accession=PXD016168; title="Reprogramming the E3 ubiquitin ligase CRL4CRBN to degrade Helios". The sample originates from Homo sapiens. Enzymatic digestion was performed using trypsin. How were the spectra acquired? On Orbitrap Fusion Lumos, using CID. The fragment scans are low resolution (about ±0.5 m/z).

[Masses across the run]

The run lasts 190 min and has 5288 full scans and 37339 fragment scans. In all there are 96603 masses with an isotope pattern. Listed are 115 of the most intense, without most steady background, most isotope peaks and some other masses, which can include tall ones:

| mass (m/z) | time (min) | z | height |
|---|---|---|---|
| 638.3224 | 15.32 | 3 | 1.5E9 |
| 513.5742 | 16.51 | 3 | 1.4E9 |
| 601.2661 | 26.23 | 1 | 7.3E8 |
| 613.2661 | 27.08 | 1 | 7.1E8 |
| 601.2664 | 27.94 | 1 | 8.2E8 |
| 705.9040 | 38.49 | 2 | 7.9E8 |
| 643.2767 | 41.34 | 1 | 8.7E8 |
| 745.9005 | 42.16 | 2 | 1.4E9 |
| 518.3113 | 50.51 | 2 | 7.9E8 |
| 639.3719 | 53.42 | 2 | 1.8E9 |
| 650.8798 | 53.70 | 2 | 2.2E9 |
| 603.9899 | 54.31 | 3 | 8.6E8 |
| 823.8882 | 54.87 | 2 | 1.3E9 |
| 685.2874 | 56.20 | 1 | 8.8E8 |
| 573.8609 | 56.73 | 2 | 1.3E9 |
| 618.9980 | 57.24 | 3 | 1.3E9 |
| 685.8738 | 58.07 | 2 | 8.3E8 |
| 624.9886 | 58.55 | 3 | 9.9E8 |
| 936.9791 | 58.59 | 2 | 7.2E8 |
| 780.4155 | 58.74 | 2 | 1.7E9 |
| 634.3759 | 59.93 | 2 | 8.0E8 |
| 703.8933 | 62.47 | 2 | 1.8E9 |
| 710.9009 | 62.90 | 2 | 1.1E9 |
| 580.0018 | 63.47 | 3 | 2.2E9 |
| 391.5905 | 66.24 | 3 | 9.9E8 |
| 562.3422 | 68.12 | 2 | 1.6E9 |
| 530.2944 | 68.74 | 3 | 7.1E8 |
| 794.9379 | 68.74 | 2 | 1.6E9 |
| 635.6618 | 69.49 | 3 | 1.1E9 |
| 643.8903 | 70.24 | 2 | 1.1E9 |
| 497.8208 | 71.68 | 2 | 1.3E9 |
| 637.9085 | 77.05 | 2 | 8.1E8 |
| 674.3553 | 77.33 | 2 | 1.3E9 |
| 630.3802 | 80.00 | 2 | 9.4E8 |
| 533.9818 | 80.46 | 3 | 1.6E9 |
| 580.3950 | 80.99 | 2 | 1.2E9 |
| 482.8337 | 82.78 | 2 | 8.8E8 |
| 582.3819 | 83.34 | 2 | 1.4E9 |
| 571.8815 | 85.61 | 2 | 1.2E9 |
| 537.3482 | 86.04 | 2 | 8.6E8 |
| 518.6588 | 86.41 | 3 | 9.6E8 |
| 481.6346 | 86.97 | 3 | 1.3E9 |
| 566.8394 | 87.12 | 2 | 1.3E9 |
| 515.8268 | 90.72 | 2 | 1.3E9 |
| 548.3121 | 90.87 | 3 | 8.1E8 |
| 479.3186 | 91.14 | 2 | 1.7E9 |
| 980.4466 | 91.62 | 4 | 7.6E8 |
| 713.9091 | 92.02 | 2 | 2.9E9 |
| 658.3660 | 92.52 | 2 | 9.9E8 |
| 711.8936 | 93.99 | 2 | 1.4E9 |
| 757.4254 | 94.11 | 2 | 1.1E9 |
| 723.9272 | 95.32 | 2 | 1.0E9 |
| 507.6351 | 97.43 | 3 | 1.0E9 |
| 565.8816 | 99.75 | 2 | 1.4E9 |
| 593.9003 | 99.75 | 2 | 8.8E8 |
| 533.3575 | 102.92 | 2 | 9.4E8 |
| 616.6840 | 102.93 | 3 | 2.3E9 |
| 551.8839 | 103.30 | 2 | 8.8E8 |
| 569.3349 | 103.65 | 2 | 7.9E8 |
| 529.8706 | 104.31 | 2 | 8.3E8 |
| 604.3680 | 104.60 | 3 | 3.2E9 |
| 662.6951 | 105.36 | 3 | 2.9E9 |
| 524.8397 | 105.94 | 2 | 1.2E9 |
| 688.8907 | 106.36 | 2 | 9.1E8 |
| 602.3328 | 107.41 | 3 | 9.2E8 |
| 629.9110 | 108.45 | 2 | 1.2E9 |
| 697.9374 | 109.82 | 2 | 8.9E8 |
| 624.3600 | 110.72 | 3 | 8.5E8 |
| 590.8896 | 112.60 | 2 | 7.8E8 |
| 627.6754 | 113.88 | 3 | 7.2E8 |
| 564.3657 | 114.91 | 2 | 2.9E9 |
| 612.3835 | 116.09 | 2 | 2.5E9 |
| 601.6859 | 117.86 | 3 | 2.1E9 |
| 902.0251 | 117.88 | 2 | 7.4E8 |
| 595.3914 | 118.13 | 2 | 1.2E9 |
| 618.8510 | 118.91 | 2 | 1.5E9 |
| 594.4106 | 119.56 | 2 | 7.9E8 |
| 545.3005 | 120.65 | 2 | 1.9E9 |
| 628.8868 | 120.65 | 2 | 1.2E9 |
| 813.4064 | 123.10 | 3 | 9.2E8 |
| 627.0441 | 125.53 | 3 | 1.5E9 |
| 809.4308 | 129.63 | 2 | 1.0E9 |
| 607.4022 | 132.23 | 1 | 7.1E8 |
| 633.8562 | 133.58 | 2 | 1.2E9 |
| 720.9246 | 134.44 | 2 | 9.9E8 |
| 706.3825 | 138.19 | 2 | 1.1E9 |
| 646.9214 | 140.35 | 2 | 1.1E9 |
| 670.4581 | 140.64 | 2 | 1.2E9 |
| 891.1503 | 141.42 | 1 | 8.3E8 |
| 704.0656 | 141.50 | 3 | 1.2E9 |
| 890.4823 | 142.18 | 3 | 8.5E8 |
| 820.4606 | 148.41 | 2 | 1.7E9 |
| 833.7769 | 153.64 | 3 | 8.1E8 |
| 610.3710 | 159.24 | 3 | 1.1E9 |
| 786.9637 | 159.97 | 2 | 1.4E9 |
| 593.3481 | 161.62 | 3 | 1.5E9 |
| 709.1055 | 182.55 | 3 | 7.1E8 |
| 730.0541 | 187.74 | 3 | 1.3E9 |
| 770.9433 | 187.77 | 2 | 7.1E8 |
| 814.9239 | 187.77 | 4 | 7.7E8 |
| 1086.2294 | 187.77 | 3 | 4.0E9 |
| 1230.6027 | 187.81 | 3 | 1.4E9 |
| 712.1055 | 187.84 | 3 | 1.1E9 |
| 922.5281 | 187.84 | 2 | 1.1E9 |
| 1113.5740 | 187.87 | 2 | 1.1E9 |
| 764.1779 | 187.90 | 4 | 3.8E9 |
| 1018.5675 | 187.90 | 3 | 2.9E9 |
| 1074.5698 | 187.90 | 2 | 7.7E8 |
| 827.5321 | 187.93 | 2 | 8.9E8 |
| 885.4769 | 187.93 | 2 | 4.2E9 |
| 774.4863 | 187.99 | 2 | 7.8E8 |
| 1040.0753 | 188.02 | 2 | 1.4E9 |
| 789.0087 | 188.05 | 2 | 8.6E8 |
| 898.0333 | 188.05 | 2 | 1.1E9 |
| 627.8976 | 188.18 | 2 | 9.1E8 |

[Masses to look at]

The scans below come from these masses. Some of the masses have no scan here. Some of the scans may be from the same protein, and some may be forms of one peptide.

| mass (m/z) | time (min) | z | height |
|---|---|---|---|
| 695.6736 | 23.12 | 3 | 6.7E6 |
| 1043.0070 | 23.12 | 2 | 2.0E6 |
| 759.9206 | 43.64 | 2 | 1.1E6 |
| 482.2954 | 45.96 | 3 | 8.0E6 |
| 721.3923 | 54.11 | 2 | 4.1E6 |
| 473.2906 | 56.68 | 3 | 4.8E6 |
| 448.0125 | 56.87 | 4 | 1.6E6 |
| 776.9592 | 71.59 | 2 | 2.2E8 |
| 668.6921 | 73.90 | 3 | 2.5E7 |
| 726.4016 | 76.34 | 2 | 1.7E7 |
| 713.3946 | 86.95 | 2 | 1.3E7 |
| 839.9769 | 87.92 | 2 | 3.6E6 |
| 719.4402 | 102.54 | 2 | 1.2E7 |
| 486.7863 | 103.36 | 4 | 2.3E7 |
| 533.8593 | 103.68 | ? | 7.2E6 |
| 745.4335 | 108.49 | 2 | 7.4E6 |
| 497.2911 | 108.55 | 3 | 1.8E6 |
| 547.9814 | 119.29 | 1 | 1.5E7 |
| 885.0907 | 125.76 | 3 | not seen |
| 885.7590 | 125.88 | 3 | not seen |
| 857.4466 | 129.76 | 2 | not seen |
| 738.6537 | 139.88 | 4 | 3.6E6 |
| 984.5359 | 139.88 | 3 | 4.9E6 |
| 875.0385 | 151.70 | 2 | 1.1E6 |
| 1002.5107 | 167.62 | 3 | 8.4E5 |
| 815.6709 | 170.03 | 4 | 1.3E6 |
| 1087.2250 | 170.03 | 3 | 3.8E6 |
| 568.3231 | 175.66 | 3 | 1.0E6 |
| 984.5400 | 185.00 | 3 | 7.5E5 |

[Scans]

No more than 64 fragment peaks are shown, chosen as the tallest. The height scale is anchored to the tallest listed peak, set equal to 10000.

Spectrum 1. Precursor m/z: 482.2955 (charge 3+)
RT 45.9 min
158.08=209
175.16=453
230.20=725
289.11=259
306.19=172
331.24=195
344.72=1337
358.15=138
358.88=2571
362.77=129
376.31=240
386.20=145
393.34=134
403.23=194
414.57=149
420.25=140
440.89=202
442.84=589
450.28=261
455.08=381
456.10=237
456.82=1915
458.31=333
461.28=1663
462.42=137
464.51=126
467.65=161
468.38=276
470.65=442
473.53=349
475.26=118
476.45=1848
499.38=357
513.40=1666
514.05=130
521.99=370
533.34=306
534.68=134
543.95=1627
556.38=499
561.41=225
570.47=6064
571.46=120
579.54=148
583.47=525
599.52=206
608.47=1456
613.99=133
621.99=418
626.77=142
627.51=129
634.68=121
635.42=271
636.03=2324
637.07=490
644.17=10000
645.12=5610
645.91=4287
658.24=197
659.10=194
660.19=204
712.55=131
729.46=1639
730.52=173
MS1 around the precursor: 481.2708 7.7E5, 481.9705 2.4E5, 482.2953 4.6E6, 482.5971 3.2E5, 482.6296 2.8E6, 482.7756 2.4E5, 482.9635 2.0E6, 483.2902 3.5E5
Proposed sequence: (+229.16)-EK(+229.16)PVLNMR (confidence 99%)
Identified fragments:
158.08 → y(1)-NH3
175.16 → y(1)
358.88 → b(2)^2+
456.82 → b(4)^2+
476.45 → precursor-H2O^3+
513.40 → b(5)^2+
533.34 → y(4)
543.95 → y(7)^2+
570.47 → b(6)^2+
636.03 → b(7)^2+
729.46 → y(6)
730.52 → y(6) iso1

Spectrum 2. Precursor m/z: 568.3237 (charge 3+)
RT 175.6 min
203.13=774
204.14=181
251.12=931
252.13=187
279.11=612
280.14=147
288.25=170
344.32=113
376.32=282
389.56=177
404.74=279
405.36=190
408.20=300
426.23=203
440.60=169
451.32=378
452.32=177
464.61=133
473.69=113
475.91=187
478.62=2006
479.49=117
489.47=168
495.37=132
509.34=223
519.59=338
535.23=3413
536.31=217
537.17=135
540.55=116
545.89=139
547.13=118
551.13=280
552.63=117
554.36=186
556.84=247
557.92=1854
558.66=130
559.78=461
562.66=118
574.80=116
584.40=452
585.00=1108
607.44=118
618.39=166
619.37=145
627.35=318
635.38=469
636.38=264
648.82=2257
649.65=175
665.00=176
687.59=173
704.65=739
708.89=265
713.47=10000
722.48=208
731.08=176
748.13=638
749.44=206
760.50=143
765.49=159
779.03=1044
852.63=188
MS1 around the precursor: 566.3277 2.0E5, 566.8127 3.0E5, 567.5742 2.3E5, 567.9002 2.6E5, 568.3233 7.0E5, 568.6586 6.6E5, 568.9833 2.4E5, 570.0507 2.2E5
Proposed sequence: FMEQVIFK(+229.16)YLR (confidence 99%)
Identified fragments:
251.12 → a(2)
279.11 → b(2)
408.20 → b(3)
451.32 → y(3)
478.62 → y(5)^2+
535.23 → y(6)^2+
584.40 → y(7)^2+
635.38 → b(5)
648.82 → y(8)^2+

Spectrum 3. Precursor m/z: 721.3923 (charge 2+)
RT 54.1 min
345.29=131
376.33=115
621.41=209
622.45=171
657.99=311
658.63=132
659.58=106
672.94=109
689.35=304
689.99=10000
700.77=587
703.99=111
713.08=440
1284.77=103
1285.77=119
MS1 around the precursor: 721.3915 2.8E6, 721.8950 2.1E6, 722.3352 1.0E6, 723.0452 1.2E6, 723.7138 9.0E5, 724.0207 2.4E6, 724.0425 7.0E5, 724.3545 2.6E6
Proposed sequence: (+229.16)-DFEVAM(+15.99)QK(+229.16) (confidence 90%)
Identified fragments:
345.29 → b(1)
376.33 → y(1)
621.41 → b(3)

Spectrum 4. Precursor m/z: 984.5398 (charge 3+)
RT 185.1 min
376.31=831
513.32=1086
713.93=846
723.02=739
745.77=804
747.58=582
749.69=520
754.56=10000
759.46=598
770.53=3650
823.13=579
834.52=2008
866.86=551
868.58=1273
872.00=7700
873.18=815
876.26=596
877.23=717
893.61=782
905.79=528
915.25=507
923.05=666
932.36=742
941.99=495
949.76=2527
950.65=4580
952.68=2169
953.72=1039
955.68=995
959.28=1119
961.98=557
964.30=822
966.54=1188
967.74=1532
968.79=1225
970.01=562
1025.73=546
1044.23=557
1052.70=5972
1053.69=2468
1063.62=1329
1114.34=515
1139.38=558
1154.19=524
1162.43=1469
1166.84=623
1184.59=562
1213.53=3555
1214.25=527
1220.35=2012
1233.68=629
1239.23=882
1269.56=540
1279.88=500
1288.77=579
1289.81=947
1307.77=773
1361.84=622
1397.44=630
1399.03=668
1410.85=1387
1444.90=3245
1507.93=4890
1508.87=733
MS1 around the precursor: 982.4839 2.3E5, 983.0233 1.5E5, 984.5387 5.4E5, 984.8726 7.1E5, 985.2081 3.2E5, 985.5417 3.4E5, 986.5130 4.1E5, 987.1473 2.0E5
Proposed sequence: (+229.16)-PADLQNLAPGTHPPFITFNSEVK(+229.16) (confidence 99%)
Identified fragments:
376.31 → y(1)
513.32 → b(3)
713.93 → b(12)-H2O^2+
723.02 → b(12)^2+
754.56 → b(5) or y(11)^2+
823.13 → y(12)^2+
868.58 → b(6)
952.68 → y(6)
953.72 → y(6) iso1
1052.70 → b(8)
1053.69 → y(7)
1166.84 → y(8)
1220.35 → y(20)^2+
1239.23 → b(21)^2+
1288.77 → b(22)^2+
1289.81 → b(11)-H2O
1307.77 → b(11)
1410.85 → y(10)
1444.90 → b(12)
1507.93 → y(11)
1508.87 → y(11) iso1

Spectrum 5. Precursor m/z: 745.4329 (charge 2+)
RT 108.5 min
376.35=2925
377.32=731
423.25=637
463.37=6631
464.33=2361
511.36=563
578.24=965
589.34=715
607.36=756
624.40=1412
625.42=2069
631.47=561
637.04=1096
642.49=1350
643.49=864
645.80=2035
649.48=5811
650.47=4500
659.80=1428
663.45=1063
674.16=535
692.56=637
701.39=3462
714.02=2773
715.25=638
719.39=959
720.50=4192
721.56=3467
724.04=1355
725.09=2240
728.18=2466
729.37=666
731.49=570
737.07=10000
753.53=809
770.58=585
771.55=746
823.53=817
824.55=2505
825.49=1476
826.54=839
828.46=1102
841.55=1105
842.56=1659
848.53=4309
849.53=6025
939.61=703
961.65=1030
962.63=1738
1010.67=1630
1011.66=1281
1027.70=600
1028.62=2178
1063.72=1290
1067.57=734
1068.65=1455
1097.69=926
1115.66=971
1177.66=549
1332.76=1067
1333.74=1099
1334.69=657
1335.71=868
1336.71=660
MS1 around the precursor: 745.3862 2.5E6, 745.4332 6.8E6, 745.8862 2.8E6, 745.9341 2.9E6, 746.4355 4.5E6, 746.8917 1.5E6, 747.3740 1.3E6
Proposed sequence: VTLNTLQAWSK(+229.16) (confidence 99%)
Identified fragments:
376.35 → y(1)
377.32 → y(1) iso1
463.37 → y(2)
464.33 → y(2) iso1
511.36 → b(5)-H2O
624.40 → b(6)-H2O
625.42 → b(6)-NH3
631.47 → y(3)-H2O
642.49 → b(6)
649.48 → y(3)
720.50 → y(4)
753.53 → b(7)-NH3
770.58 → b(7)
823.53 → b(8)-H2O
824.55 → b(8)-NH3
825.49 → b(8)-NH3 iso1
841.55 → b(8)
848.53 → y(5)
961.65 → y(6)
1010.67 → b(9)-NH3
1011.66 → b(9)-NH3 iso1
1027.70 → b(9)
1097.69 → b(10)-NH3

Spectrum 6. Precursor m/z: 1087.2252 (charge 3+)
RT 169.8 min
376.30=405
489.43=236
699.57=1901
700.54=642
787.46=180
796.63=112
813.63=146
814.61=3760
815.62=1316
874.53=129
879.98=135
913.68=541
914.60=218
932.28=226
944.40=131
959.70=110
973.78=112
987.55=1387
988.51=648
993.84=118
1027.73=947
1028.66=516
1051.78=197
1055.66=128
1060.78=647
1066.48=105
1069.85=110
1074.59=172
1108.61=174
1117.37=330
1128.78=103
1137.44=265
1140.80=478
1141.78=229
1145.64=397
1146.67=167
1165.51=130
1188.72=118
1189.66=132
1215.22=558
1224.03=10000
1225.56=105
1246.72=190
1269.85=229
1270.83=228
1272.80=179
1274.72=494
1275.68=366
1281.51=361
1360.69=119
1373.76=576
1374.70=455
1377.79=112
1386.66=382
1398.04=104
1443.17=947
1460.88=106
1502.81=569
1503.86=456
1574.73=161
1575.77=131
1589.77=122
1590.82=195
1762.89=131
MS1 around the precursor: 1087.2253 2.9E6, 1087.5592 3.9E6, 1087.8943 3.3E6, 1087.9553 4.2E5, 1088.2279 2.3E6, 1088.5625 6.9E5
Proposed sequence: (+229.16)-AEDNQSISAEVESGDTQELNVDPLLK(+229.16) (confidence 99%)
Identified fragments:
376.30 → y(1)
489.43 → y(2)
699.57 → y(4)
700.54 → y(4) iso1
787.46 → b(5)
814.61 → y(5)
815.62 → y(5) iso1
874.53 → b(6)
913.68 → y(6)
914.60 → y(6) iso1
932.28 → b(16)^2+
987.55 → b(7)
988.51 → b(7) iso1
1027.73 → y(7)
1028.66 → y(7) iso1
1060.78 → b(18)^2+
1117.37 → b(19)^2+
1137.44 → y(19)^2+
1140.80 → y(8)
1141.78 → y(8) iso1
1145.64 → b(9)
1146.67 → b(9) iso1
1224.03 → b(21)^2+
1269.85 → y(9)
1270.83 → y(9) iso1
1274.72 → b(10)
1275.68 → b(10) iso1
1373.76 → b(11)
1374.70 → b(11) iso1
1443.17 → b(25)^2+
1502.81 → b(12)
1503.86 → b(12) iso1

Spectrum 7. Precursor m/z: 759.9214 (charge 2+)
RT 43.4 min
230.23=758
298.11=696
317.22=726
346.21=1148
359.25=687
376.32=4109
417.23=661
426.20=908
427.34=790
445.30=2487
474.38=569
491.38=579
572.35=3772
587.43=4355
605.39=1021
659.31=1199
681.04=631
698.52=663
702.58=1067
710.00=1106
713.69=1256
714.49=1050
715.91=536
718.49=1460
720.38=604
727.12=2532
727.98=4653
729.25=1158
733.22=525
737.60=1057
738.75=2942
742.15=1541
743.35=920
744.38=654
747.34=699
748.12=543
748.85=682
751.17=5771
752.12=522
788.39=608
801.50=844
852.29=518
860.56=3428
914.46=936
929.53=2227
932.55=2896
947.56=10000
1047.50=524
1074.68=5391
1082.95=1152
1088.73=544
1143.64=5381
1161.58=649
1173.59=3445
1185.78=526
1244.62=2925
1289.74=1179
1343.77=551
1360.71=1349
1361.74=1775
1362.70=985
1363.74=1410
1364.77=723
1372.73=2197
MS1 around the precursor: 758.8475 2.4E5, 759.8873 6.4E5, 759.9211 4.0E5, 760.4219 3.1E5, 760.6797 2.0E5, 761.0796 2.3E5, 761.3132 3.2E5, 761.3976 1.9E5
Proposed sequence: (+229.16)-SQPC(+57.02)VLNDK(+229.16) (confidence 99%)
Identified fragments:
317.22 → b(1)
359.25 → y(1)-NH3
376.32 → y(1)
417.23 → a(2)
445.30 → b(2)
474.38 → y(2)-NH3
491.38 → y(2)
587.43 → y(3)-H2O
605.39 → y(3)
718.49 → y(4)
751.17 → precursor-H2O^2+
801.50 → b(5)
914.46 → b(6)
1074.68 → y(7)
1143.64 → b(8)
1185.78 → y(8)-NH3

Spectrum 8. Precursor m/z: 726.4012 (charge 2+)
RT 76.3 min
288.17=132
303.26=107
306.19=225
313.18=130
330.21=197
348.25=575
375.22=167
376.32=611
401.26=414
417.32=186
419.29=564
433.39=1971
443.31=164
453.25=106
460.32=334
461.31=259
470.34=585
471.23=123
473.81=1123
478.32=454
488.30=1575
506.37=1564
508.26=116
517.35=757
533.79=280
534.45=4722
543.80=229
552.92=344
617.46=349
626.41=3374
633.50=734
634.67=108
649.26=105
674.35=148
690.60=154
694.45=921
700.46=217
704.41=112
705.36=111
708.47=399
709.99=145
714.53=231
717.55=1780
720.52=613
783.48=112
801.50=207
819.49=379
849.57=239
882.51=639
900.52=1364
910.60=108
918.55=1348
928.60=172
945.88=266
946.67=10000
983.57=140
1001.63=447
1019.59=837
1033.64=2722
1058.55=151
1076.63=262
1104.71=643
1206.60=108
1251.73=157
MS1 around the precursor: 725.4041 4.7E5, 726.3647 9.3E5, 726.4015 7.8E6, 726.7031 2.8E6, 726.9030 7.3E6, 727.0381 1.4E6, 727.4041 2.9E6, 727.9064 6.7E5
Proposed sequence: SIFASPESVTGK(+229.16) (confidence 99%)
Identified fragments:
348.25 → b(3)
376.32 → y(1)
401.26 → b(4)-H2O
419.29 → b(4)
433.39 → y(2)
473.81 → y(7)^2+
478.32 → a(5)
488.30 → b(5)-H2O
506.37 → b(5)
534.45 → y(3)
552.92 → y(9)^2+
617.46 → y(10)-H2O^2+
626.41 → y(10)^2+
633.50 → y(4)
634.67 → y(4) iso1
714.53 → b(7)-H2O
717.55 → precursor-H2O^2+
720.52 → y(5)
801.50 → b(8)-H2O
819.49 → b(8)
849.57 → y(6)
900.52 → b(9)-H2O
918.55 → b(9)
946.67 → y(7)
1001.63 → b(10)-H2O
1019.59 → b(10)
1033.64 → y(8)
1076.63 → b(11)
1104.71 → y(9)

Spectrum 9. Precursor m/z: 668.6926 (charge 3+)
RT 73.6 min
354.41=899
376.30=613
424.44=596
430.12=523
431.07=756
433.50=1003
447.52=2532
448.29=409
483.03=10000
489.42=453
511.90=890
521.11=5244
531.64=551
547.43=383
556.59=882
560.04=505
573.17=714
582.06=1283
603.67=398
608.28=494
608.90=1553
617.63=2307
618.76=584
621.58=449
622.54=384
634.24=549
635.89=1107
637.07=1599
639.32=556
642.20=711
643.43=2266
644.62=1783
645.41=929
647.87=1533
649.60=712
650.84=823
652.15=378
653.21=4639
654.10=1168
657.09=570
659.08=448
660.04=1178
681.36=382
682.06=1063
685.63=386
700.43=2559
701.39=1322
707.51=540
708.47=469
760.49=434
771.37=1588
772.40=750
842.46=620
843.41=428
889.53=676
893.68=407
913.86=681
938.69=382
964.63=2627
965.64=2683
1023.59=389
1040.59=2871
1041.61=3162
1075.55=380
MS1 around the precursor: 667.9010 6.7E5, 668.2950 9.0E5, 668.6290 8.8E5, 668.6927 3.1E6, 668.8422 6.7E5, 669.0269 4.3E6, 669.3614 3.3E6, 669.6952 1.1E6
Proposed sequence: (+229.16)-LHVQWAPTAAGPGGGAER (confidence 99%)
Identified fragments:
354.41 → b(4)^2+
447.52 → b(5)^2+
483.03 → b(6)^2+
489.42 → y(5)
511.90 → y(12)-H2O^2+
521.11 → y(12)^2+
556.59 → y(13)^2+
582.06 → b(8)^2+
617.63 → b(9)^2+
643.43 → y(7)
649.60 → y(14)^2+
653.21 → b(10)^2+
700.43 → y(8)
701.39 → y(8) iso1
707.51 → b(4)
771.37 → y(9)
772.40 → y(9) iso1
842.46 → y(10)
843.41 → y(10) iso1
893.68 → b(5)
964.63 → b(6)
1023.59 → y(12)-NH3
1040.59 → y(12)

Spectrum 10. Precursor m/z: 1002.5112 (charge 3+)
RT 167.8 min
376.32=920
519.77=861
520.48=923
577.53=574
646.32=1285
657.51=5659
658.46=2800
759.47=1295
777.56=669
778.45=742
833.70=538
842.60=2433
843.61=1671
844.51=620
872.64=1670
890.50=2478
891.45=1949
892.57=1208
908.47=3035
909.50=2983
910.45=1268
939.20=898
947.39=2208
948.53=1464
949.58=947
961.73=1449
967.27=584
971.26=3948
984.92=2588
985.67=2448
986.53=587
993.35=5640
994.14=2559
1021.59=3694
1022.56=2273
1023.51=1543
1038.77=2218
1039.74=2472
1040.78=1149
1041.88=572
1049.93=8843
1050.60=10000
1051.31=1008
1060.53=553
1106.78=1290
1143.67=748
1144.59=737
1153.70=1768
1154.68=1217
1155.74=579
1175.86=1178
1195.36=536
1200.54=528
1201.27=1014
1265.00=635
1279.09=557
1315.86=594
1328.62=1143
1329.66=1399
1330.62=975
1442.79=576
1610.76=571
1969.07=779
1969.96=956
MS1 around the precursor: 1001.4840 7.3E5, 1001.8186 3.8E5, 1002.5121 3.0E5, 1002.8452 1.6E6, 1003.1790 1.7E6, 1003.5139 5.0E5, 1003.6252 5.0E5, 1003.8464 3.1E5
Proposed sequence: TEFTQGMILPTM(+15.99)NGESVDPVGQPALK(+229.16) (confidence 90%)
Identified fragments:
376.32 → y(1)
577.53 → y(9)^2+
646.32 → b(6)-H2O
657.51 → y(4)
658.46 → y(4) iso1
778.45 → b(7)-NH3
842.60 → y(6)
843.61 → y(6) iso1
890.50 → b(8)-H2O
908.47 → b(8)
993.35 → y(17)^2+
1021.59 → b(9)
1022.56 → b(9) iso1
1038.77 → y(8)
1049.93 → y(18)^2+
1153.70 → y(9)
1154.68 → y(9) iso1
1200.54 → y(21)^2+
1315.86 → b(25)^2+

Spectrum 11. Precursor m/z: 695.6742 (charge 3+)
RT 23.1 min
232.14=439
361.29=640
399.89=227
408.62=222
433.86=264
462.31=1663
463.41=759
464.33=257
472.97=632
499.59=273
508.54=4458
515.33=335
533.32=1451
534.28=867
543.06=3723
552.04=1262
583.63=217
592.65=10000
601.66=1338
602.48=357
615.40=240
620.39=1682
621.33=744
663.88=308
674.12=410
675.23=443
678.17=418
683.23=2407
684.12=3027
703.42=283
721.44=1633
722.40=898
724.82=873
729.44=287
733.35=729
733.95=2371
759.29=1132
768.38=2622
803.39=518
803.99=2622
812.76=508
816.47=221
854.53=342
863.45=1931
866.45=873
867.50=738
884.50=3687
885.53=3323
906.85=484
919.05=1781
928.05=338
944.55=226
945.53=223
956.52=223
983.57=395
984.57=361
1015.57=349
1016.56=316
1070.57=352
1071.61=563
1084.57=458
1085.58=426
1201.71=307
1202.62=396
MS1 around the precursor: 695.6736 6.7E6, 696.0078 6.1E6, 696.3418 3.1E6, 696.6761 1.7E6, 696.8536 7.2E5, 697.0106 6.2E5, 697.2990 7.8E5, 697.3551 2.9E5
Proposed sequence: (+229.16)-QQEGGSQASVYTSATEGR (confidence 99%)
Identified fragments:
232.14 → y(2)
361.29 → y(3)
462.31 → y(4)
508.54 → b(8)^2+
515.33 → y(5)-H2O
533.32 → y(5)
543.06 → b(9)-H2O^2+
552.04 → b(9)^2+
592.65 → b(10)-H2O^2+
601.66 → b(10)^2+
615.40 → b(3)
620.39 → y(6)
621.33 → y(6) iso1
683.23 → b(11)^2+
703.42 → y(7)-H2O
721.44 → y(7)
722.40 → y(7) iso1
729.44 → b(5)
816.47 → b(6)
866.45 → y(8)-H2O
884.50 → y(8)
944.55 → b(7)
983.57 → y(9)
1015.57 → b(8)
1070.57 → y(10)
1084.57 → b(9)-H2O
1201.71 → b(10)

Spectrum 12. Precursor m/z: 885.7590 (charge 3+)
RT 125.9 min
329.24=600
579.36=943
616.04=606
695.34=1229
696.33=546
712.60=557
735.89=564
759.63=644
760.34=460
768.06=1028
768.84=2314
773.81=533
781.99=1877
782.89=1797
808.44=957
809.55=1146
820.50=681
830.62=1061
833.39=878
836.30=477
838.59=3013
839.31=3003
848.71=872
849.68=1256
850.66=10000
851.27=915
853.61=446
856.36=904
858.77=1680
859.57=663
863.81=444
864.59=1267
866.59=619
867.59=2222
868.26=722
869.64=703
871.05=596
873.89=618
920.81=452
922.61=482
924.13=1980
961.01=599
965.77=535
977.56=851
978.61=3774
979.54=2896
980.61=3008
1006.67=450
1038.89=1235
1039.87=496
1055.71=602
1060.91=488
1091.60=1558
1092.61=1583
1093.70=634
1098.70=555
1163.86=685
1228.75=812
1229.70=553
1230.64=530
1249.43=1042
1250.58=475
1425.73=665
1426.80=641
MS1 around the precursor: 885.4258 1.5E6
Proposed sequence: (+229.16)-VSYPTAEC(+57.02)C(+57.02)QHLGILC(+57.02)LC(+57.02)SR selected as M+2 (confidence 90%); alternatively (+229.16)-VSYPTAEC(+57.02)C(+57.02)Q(+0.98)HLGILC(+57.02)LC(+57.02)SR selected as M+1 (confidence 10%)
A deamidated peptide is hard to tell from a heavier isotope of the unmodified one.
Identified fragments (first sequence):
329.24 → b(1)
579.36 → b(3)
695.34 → y(5)
696.33 → y(5) iso1
781.99 → b(11)^2+
808.44 → y(6)
820.50 → a(6)
838.59 → b(12)^2+
839.31 → y(13)^2+
977.56 → b(7)
978.61 → y(8)
979.54 → y(8) iso1
1091.60 → y(9)
1228.75 → y(10)
1229.70 → y(10) iso1
1425.73 → b(10)
1426.80 → b(10) iso1

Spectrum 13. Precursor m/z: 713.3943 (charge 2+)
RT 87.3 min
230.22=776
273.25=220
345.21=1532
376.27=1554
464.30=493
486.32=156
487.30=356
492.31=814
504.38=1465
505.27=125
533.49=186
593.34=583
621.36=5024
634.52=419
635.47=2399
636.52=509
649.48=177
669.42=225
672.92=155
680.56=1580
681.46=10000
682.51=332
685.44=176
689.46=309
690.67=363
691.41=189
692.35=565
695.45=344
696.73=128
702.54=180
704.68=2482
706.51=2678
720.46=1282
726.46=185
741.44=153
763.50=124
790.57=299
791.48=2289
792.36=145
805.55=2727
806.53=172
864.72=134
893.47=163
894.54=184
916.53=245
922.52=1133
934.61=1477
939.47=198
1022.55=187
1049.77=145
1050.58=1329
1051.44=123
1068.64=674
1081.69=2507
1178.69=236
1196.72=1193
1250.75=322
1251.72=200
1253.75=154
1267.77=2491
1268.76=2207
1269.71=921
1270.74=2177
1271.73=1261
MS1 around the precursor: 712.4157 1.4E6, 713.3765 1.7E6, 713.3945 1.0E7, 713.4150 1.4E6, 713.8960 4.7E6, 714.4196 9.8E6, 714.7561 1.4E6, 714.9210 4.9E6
Against scan 3, this peptide measures about 16.00 Da lighter. Shared peaks include scan 3's b(1), b(3) and y(1).
Proposed sequence: (+229.16)-DFEVAMQK(+229.16) (confidence 99%)
Identified fragments:
345.21 → b(1)
376.27 → y(1)
464.30 → a(2)
487.30 → y(2)-NH3
492.31 → b(2)
504.38 → y(2)
505.27 → y(2) iso1
593.34 → a(3)
621.36 → b(3)
635.47 → y(3)
636.52 → y(3) iso1
689.46 → y(4)-NH3
692.35 → a(4)
704.68 → precursor-H2O^2+
706.51 → y(4)
720.46 → b(4)
791.48 → b(5)
792.36 → b(5) iso1
805.55 → y(5)
806.53 → y(5) iso1
916.53 → y(6)-H2O
922.52 → b(6)
934.61 → y(6)
1050.58 → b(7)
1051.44 → b(7) iso1
1081.69 → y(7)

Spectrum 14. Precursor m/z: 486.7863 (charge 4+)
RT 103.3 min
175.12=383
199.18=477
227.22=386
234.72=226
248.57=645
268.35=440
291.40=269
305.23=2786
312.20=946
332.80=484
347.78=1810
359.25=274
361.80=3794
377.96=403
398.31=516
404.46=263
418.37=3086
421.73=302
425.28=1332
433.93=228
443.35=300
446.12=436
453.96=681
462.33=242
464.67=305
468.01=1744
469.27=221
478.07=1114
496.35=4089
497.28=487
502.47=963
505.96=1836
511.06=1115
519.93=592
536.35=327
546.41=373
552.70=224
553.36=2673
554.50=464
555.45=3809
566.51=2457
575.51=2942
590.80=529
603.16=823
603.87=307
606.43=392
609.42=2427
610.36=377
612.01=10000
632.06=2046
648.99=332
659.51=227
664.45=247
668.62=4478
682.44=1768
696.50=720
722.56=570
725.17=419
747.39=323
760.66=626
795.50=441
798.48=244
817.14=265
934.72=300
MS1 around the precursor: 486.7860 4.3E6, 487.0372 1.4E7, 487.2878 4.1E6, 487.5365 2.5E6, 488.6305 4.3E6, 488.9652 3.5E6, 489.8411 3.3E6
Proposed sequence: (+229.16)-EHLILVSQLEQLHR (confidence 99%)
Identified fragments:
175.12 → y(1)
305.23 → b(3)^2+
312.20 → y(2)
359.25 → b(1)
361.80 → b(4)^2+
398.31 → y(6)^2+
418.37 → b(5)^2+
425.28 → y(3)
462.33 → y(7)^2+
468.01 → b(6)^2+
496.35 → b(2)
497.28 → b(2) iso1
502.47 → b(7)-H2O^2+
505.96 → y(8)^2+
536.35 → y(4)-NH3
553.36 → y(4)
554.50 → y(4) iso1
555.45 → y(9)^2+
566.51 → b(8)-H2O^2+
575.51 → b(8)^2+
609.42 → b(3)
610.36 → b(3) iso1
612.01 → y(10)^2+
632.06 → b(9)^2+
664.45 → y(5)-H2O
668.62 → y(11)^2+
682.44 → y(5)
696.50 → b(10)^2+
722.56 → b(4)
725.17 → y(12)^2+
760.66 → b(11)^2+
795.50 → y(6)
817.14 → b(12)^2+
934.72 → b(6)

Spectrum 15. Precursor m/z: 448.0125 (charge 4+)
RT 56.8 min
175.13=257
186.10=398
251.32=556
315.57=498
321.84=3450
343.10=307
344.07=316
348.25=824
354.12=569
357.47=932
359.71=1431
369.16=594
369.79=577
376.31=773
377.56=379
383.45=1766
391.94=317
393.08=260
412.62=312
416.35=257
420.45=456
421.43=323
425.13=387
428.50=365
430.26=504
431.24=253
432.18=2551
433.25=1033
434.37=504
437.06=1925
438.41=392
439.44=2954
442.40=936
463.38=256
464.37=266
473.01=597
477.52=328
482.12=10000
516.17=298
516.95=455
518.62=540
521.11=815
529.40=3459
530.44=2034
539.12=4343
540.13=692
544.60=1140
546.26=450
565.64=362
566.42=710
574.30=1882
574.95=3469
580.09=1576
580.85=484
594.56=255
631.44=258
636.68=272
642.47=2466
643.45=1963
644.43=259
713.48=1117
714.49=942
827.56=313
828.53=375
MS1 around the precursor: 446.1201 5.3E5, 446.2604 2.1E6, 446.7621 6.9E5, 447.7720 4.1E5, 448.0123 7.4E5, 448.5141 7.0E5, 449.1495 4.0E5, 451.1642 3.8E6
Proposed sequence: (+229.16)-WLLANPQHHSK(+229.16) (confidence 99%)
Identified fragments:
321.84 → y(6)^3+ or b(3)^2+
357.47 → b(4)^2+
359.71 → y(7)^3+
376.31 → y(1)
383.45 → y(8)^3+
416.35 → b(1)
463.38 → y(2)
482.12 → y(6)^2+
529.40 → b(2)
539.12 → y(7)^2+
574.30 → y(8)^2+
642.47 → b(3)
713.48 → b(4)
827.56 → b(5)

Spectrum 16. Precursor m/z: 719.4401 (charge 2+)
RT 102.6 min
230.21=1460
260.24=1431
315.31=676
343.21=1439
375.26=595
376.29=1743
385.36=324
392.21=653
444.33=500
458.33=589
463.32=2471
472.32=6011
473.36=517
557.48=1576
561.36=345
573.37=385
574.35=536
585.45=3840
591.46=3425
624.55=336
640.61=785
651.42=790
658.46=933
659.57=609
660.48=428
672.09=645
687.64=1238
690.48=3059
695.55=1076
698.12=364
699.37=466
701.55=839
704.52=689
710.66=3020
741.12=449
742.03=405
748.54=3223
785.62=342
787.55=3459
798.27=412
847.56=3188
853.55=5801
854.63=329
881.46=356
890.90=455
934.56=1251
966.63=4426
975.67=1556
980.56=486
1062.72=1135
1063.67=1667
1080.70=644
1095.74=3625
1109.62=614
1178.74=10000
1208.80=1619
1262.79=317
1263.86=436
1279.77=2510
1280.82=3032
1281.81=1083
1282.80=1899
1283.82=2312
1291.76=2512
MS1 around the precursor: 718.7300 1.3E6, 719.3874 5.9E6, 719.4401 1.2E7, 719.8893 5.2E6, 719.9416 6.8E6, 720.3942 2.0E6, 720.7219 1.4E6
Proposed sequence: (+229.16)-LEIYVQSK(+229.16) (confidence 99%)
Identified fragments:
315.31 → a(1)
343.21 → b(1)
376.29 → y(1)
444.33 → a(2)
463.32 → y(2)
472.32 → b(2)
473.36 → b(2) iso1
557.48 → a(3)
573.37 → y(3)-H2O
574.35 → y(3)-NH3
585.45 → b(3)
591.46 → y(3)
690.48 → y(4)
710.66 → precursor-H2O^2+
748.54 → b(4)
847.56 → b(5)
853.55 → y(5)
854.63 → y(5) iso1
966.63 → y(6)
975.67 → b(6)
1062.72 → b(7)
1095.74 → y(7)

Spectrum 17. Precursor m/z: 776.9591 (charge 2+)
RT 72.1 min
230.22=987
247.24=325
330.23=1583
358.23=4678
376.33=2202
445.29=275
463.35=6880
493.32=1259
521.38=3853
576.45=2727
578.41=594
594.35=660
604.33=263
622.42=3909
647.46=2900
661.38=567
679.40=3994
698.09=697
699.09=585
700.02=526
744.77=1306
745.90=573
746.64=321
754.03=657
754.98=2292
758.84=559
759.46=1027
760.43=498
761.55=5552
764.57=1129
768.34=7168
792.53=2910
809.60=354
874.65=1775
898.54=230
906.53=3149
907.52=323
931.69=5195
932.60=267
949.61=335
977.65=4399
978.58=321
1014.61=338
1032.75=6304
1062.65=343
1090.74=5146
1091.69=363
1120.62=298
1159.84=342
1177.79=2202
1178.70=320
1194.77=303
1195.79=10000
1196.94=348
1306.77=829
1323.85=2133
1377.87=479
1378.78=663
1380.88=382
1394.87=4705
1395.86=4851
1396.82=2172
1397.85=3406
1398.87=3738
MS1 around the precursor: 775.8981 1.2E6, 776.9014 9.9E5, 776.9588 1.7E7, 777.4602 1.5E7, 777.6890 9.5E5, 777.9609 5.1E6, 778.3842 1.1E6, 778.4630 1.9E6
Proposed sequence: (+229.16)-QYTGINAISK(+229.16) (confidence 99%)
Identified fragments:
330.23 → a(1)
358.23 → b(1)
376.33 → y(1)
445.29 → y(2)-H2O
463.35 → y(2)
493.32 → a(2)
521.38 → b(2)
576.45 → y(3)
594.35 → a(3)
604.33 → b(3)-H2O
622.42 → b(3)
647.46 → y(4)
661.38 → b(4)-H2O
679.40 → b(4)
761.55 → y(5)
764.57 → a(5)
768.34 → precursor-H2O^2+
792.53 → b(5)
874.65 → y(6)
906.53 → b(6)
907.52 → b(6) iso1
931.69 → y(7)
932.60 → y(7) iso1
949.61 → a(7)
977.65 → b(7)
978.58 → b(7) iso1
1014.61 → y(8)-H2O
1032.75 → y(8)
1062.65 → a(8)
1090.74 → b(8)
1091.69 → b(8) iso1
1159.84 → b(9)-H2O
1177.79 → b(9) or y(9)-H2O
1195.79 → y(9)
1196.94 → y(9) iso1

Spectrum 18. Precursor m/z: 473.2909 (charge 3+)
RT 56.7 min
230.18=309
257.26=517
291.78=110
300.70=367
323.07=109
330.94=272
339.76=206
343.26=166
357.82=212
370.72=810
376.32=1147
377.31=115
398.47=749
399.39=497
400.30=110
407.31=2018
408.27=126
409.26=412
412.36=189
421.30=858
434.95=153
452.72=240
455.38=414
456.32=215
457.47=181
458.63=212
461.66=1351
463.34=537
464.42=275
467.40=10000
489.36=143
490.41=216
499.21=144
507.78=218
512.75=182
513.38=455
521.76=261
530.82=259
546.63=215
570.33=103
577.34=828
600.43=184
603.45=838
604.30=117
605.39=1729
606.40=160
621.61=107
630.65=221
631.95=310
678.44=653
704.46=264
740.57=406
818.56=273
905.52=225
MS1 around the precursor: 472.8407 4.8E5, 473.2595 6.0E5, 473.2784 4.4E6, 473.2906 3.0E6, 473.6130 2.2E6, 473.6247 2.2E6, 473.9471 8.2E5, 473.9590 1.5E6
Proposed sequence: (+229.16)-IFLHTNSK(+229.16) (confidence 99%)
Identified fragments:
339.76 → y(4)^2+
370.72 → b(4)^2+
376.32 → y(1)
377.31 → y(1) iso1
421.30 → b(5)^2+
463.34 → y(2)
467.40 → precursor-H2O^3+
490.41 → b(2)
521.76 → b(7)^2+
577.34 → y(3)
603.45 → b(3)
604.30 → b(3) iso1
678.44 → y(4)
740.57 → b(4)

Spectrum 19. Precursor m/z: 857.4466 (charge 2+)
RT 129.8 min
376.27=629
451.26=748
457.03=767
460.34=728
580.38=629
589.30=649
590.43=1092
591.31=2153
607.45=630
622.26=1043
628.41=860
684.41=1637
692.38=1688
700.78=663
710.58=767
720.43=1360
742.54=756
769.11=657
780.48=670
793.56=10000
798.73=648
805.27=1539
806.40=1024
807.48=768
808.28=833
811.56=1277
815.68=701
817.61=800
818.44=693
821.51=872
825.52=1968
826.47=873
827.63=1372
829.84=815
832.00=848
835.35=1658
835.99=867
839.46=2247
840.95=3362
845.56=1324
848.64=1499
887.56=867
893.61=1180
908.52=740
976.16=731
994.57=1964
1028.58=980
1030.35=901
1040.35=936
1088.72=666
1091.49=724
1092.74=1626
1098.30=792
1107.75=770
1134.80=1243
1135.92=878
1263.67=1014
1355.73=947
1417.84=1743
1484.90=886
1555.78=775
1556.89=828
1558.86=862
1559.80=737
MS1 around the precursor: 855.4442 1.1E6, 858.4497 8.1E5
Proposed sequence: (+229.16)-ETFLTSPEELYR (confidence 99%)
Identified fragments:
451.26 → y(3)
460.34 → b(2)
580.38 → y(4)
589.30 → b(3)-H2O
607.45 → b(3)
692.38 → y(5)-NH3 or a(4)
720.43 → b(4)
793.56 → a(5)
806.40 → y(6)
821.51 → b(5)
848.64 → precursor-H2O^2+
893.61 → y(7)
908.52 → b(6)
994.57 → y(8)
1107.75 → y(9)
1263.67 → b(9)
1355.73 → y(11)

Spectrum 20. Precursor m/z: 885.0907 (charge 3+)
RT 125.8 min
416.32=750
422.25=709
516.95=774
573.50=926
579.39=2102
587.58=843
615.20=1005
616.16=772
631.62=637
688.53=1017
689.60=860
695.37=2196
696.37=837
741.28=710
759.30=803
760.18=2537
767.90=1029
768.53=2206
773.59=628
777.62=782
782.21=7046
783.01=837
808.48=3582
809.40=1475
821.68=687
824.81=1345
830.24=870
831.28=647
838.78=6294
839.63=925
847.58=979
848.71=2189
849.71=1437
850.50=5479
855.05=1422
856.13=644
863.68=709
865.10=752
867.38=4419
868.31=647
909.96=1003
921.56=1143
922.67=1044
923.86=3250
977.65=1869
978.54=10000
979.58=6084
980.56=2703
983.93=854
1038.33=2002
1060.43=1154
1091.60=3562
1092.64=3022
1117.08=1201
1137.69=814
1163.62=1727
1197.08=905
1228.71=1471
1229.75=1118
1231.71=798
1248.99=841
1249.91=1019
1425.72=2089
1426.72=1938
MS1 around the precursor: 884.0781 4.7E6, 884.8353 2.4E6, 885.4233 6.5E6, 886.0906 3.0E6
Proposed sequence: (+229.16)-VSYPTAEC(+57.02)C(+57.02)QHLGILC(+57.02)LC(+57.02)SR (confidence 99%)
Identified fragments:
416.32 → b(2)
422.25 → y(3)
579.39 → b(3)
615.20 → y(10)^2+
695.37 → y(5)
696.37 → y(5) iso1
759.30 → y(12)^2+
777.62 → b(5)
782.21 → b(11)^2+
808.48 → y(6)
809.40 → y(6) iso1
838.78 → b(12)^2+ or y(13)^2+
867.38 → b(13)^2+
921.56 → y(7)
923.86 → b(14)^2+
977.65 → b(7)
978.54 → y(8)
979.58 → y(8) iso1
1038.33 → y(17)^2+
1060.43 → b(16)^2+
1091.60 → y(9)
1092.64 → y(9) iso1
1137.69 → b(8)
1228.71 → y(10)
1229.75 → y(10) iso1
1425.72 → b(10)
1426.72 → b(10) iso1

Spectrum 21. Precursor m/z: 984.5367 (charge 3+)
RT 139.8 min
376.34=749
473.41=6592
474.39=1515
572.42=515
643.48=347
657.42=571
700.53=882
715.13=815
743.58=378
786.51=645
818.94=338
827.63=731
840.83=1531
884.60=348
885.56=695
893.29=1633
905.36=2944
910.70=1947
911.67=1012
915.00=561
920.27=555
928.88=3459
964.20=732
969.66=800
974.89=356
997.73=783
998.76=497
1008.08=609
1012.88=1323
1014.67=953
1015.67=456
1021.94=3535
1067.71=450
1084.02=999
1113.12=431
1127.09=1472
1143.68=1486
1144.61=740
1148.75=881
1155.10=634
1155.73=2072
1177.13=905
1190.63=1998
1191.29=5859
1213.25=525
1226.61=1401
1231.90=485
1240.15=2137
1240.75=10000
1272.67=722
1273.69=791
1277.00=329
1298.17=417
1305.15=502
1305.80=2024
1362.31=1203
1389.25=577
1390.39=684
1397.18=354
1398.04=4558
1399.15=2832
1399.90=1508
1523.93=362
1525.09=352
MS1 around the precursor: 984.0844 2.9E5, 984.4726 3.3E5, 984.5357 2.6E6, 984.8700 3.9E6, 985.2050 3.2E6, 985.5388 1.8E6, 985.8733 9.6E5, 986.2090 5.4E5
Proposed sequence: (+229.16)-LGQEEVEEERGPAMAVSPLGAVPK(+229.16) (confidence 99%)
Identified fragments:
376.34 → y(1)
473.41 → y(2)
474.39 → y(2) iso1
572.42 → y(3)
643.48 → y(4)
657.42 → b(4)
700.53 → y(5)
715.13 → b(10)^2+
743.58 → b(11)^2+
786.51 → b(5)
827.63 → b(13)^2+
840.83 → y(15)^2+
885.56 → b(6)
893.29 → b(14)^2+
905.36 → y(16)^2+
910.70 → y(7)
911.67 → y(7) iso1
928.88 → b(15)^2+
997.73 → y(8)
998.76 → y(8) iso1
1012.88 → b(17)-H2O^2+
1014.67 → b(7)
1015.67 → b(7) iso1
1021.94 → b(17)^2+
1084.02 → y(19)^2+
1143.68 → b(8)
1144.61 → b(8) iso1
1155.10 → b(20)^2+
1190.63 → b(21)^2+
1240.15 → b(22)^2+
1272.67 → b(9)
1277.00 → y(22)^2+
1305.15 → y(23)^2+
1523.93 → y(14)
1525.09 → y(14) iso1

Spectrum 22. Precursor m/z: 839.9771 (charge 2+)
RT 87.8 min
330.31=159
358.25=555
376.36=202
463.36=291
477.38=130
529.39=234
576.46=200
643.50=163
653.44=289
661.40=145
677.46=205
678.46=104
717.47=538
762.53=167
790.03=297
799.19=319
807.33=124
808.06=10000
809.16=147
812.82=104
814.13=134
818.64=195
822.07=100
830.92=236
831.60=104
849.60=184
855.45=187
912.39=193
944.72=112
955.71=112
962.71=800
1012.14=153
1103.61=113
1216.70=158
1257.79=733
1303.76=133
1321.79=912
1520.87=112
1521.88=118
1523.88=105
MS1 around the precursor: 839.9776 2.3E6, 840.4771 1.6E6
Proposed sequence: (+229.16)-QPM(+15.99)DLSSVISK(+229.16) (confidence 99%)
Identified fragments:
330.31 → a(1)
358.25 → b(1)
376.36 → y(1)
463.36 → y(2)
576.46 → y(3)
717.47 → b(4)
830.92 → precursor-H2O^2+
962.71 → y(7)
1103.61 → b(8)
1216.70 → b(9)
1321.79 → y(10)

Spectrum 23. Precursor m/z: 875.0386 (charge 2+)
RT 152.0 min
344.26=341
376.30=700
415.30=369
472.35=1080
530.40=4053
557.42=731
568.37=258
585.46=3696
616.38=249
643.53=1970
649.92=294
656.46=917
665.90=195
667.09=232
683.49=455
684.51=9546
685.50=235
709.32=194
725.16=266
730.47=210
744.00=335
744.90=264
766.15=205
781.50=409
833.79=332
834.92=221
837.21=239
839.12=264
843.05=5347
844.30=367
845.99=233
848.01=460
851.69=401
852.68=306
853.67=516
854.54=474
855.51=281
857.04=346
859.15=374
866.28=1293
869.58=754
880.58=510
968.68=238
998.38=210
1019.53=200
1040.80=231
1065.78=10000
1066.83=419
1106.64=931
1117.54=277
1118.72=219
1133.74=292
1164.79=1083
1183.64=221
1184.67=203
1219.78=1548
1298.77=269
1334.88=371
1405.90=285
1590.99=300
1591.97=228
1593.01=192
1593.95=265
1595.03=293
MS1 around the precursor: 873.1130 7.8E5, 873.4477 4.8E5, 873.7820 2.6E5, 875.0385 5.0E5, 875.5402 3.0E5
Proposed sequence: (+229.16)-NAGLVPVPELPGK(+229.16) (confidence 99%)
Identified fragments:
344.26 → b(1)
376.30 → y(1)
472.35 → b(3)
530.40 → y(3)
557.42 → a(4)
568.37 → b(4)-NH3
585.46 → b(4)
643.53 → y(4)
656.46 → a(5)
684.51 → b(5)
685.50 → b(5) iso1
781.50 → b(6)
866.28 → precursor-H2O^2+
869.58 → y(6)
880.58 → b(7)
968.68 → y(7)
1065.78 → y(8)
1066.83 → y(8) iso1
1106.64 → b(9)
1164.79 → y(9)
1219.78 → b(10)
1298.77 → b(11)-H2O
1334.88 → y(11)
1405.90 → y(12)

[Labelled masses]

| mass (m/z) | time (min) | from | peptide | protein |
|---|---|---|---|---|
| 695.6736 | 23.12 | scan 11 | (+229.16)-QQEGGSQASVYTSATEGR | AMBRA1 |
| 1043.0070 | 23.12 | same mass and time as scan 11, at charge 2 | (+229.16)-QQEGGSQASVYTSATEGR | AMBRA1 |
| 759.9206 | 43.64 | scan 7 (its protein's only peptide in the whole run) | (+229.16)-SQPC(+57.02)VLNDK(+229.16) | FAM53B (rests on one peptide) |
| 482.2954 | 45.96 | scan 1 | (+229.16)-EK(+229.16)PVLNMR | CHAF1B |
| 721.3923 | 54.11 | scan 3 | (+229.16)-DFEVAM(+15.99)QK(+229.16) | ATAD2 |
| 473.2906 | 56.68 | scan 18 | (+229.16)-IFLHTNSK(+229.16) | SNX11 |
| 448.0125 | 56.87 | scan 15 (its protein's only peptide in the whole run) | (+229.16)-WLLANPQHHSK(+229.16) | KLHL8 (rests on one peptide) |
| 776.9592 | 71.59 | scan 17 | (+229.16)-QYTGINAISK(+229.16) | ACTR3 |
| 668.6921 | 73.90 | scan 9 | (+229.16)-LHVQWAPTAAGPGGGAER | TYSND1 |
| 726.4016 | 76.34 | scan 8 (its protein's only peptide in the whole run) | SIFASPESVTGK(+229.16) | SMNDC1 (rests on one peptide) |
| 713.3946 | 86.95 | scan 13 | (+229.16)-DFEVAMQK(+229.16) | ATAD2 |
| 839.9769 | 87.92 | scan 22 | (+229.16)-QPM(+15.99)DLSSVISK(+229.16) | ATAD2 |
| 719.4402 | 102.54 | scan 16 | (+229.16)-LEIYVQSK(+229.16) | LCOR |
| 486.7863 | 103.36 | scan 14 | (+229.16)-EHLILVSQLEQLHR | TUBGCP2 |
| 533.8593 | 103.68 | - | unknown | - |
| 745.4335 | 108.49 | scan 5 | VTLNTLQAWSK(+229.16) | CHAF1B |
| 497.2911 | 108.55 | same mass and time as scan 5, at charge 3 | VTLNTLQAWSK(+229.16) | CHAF1B |
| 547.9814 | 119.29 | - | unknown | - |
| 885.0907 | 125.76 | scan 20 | (+229.16)-VSYPTAEC(+57.02)C(+57.02)QHLGILC(+57.02)LC(+57.02)SR | AMBRA1 |
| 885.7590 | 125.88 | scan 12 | (+229.16)-VSYPTAEC(+57.02)C(+57.02)QHLGILC(+57.02)LC(+57.02)SR selected as M+2 | AMBRA1 |
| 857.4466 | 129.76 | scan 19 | (+229.16)-ETFLTSPEELYR | AHSA1 |
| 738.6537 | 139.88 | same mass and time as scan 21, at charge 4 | (+229.16)-LGQEEVEEERGPAMAVSPLGAVPK(+229.16) | TYSND1 |
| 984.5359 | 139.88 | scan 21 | (+229.16)-LGQEEVEEERGPAMAVSPLGAVPK(+229.16) | TYSND1 |
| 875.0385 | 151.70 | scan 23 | (+229.16)-NAGLVPVPELPGK(+229.16) | SNX11 |
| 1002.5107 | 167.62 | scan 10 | TEFTQGMILPTM(+15.99)NGESVDPVGQPALK(+229.16) | AHSA1 |
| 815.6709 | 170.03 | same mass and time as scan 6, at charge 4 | (+229.16)-AEDNQSISAEVESGDTQELNVDPLLK(+229.16) | LCOR |
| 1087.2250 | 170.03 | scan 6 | (+229.16)-AEDNQSISAEVESGDTQELNVDPLLK(+229.16) | LCOR |
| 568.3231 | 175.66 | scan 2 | FMEQVIFK(+229.16)YLR | ACTR3 |
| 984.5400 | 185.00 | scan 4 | (+229.16)-PADLQNLAPGTHPPFITFNSEVK(+229.16) | CLIC4 |

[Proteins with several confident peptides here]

- Scans 1 and 5: 2 peptides of Chromatin assembly factor 1 subunit B (CHAF1B, Q13112). These scans cover residues 386-393 and 484-494 of its 559 residues.
- Scans 2 and 17: 2 peptides of Actin-related protein 3 (ACTR3, P61158). These scans cover residues 92-102 and 255-264 of its 418 residues.
- Scans 3, 13 and 22: 2 peptides of ATPase family AAA domain-containing protein 2 (ATAD2, Q6PL18). These scans cover residues 678-685 and 1027-1037 of its 1390 residues.
- Scans 6 and 16: 2 peptides of Isoform 3 of Ligand-dependent corepressor (LCOR, Q96JN0-3). These scans cover residues 723-748 and 946-953 of its 1557 residues.
- Scans 9 and 21: 2 peptides of Peroxisomal leader peptide-processing protease (TYSND1, Q2T9J0). These scans cover residues 83-100 and 192-215 of its 566 residues.
- Scans 10 and 19: 2 peptides of Activator of 90 kDa heat shock protein ATPase homolog 1 (AHSA1, O95433). These scans cover residues 157-182 and 213-224 of its 338 residues.
- Scans 11, 12 and 20: 2 peptides of Activating molecule in BECN1-regulated autophagy protein 1 (AMBRA1, Q9C0C7). These scans cover residues 294-313 and 453-470 of its 1298 residues.
- Scans 18 and 23: 2 peptides of Sorting nexin-11 (SNX11, Q9Y5W9). These scans cover residues 40-47 and 73-85 of its 270 residues.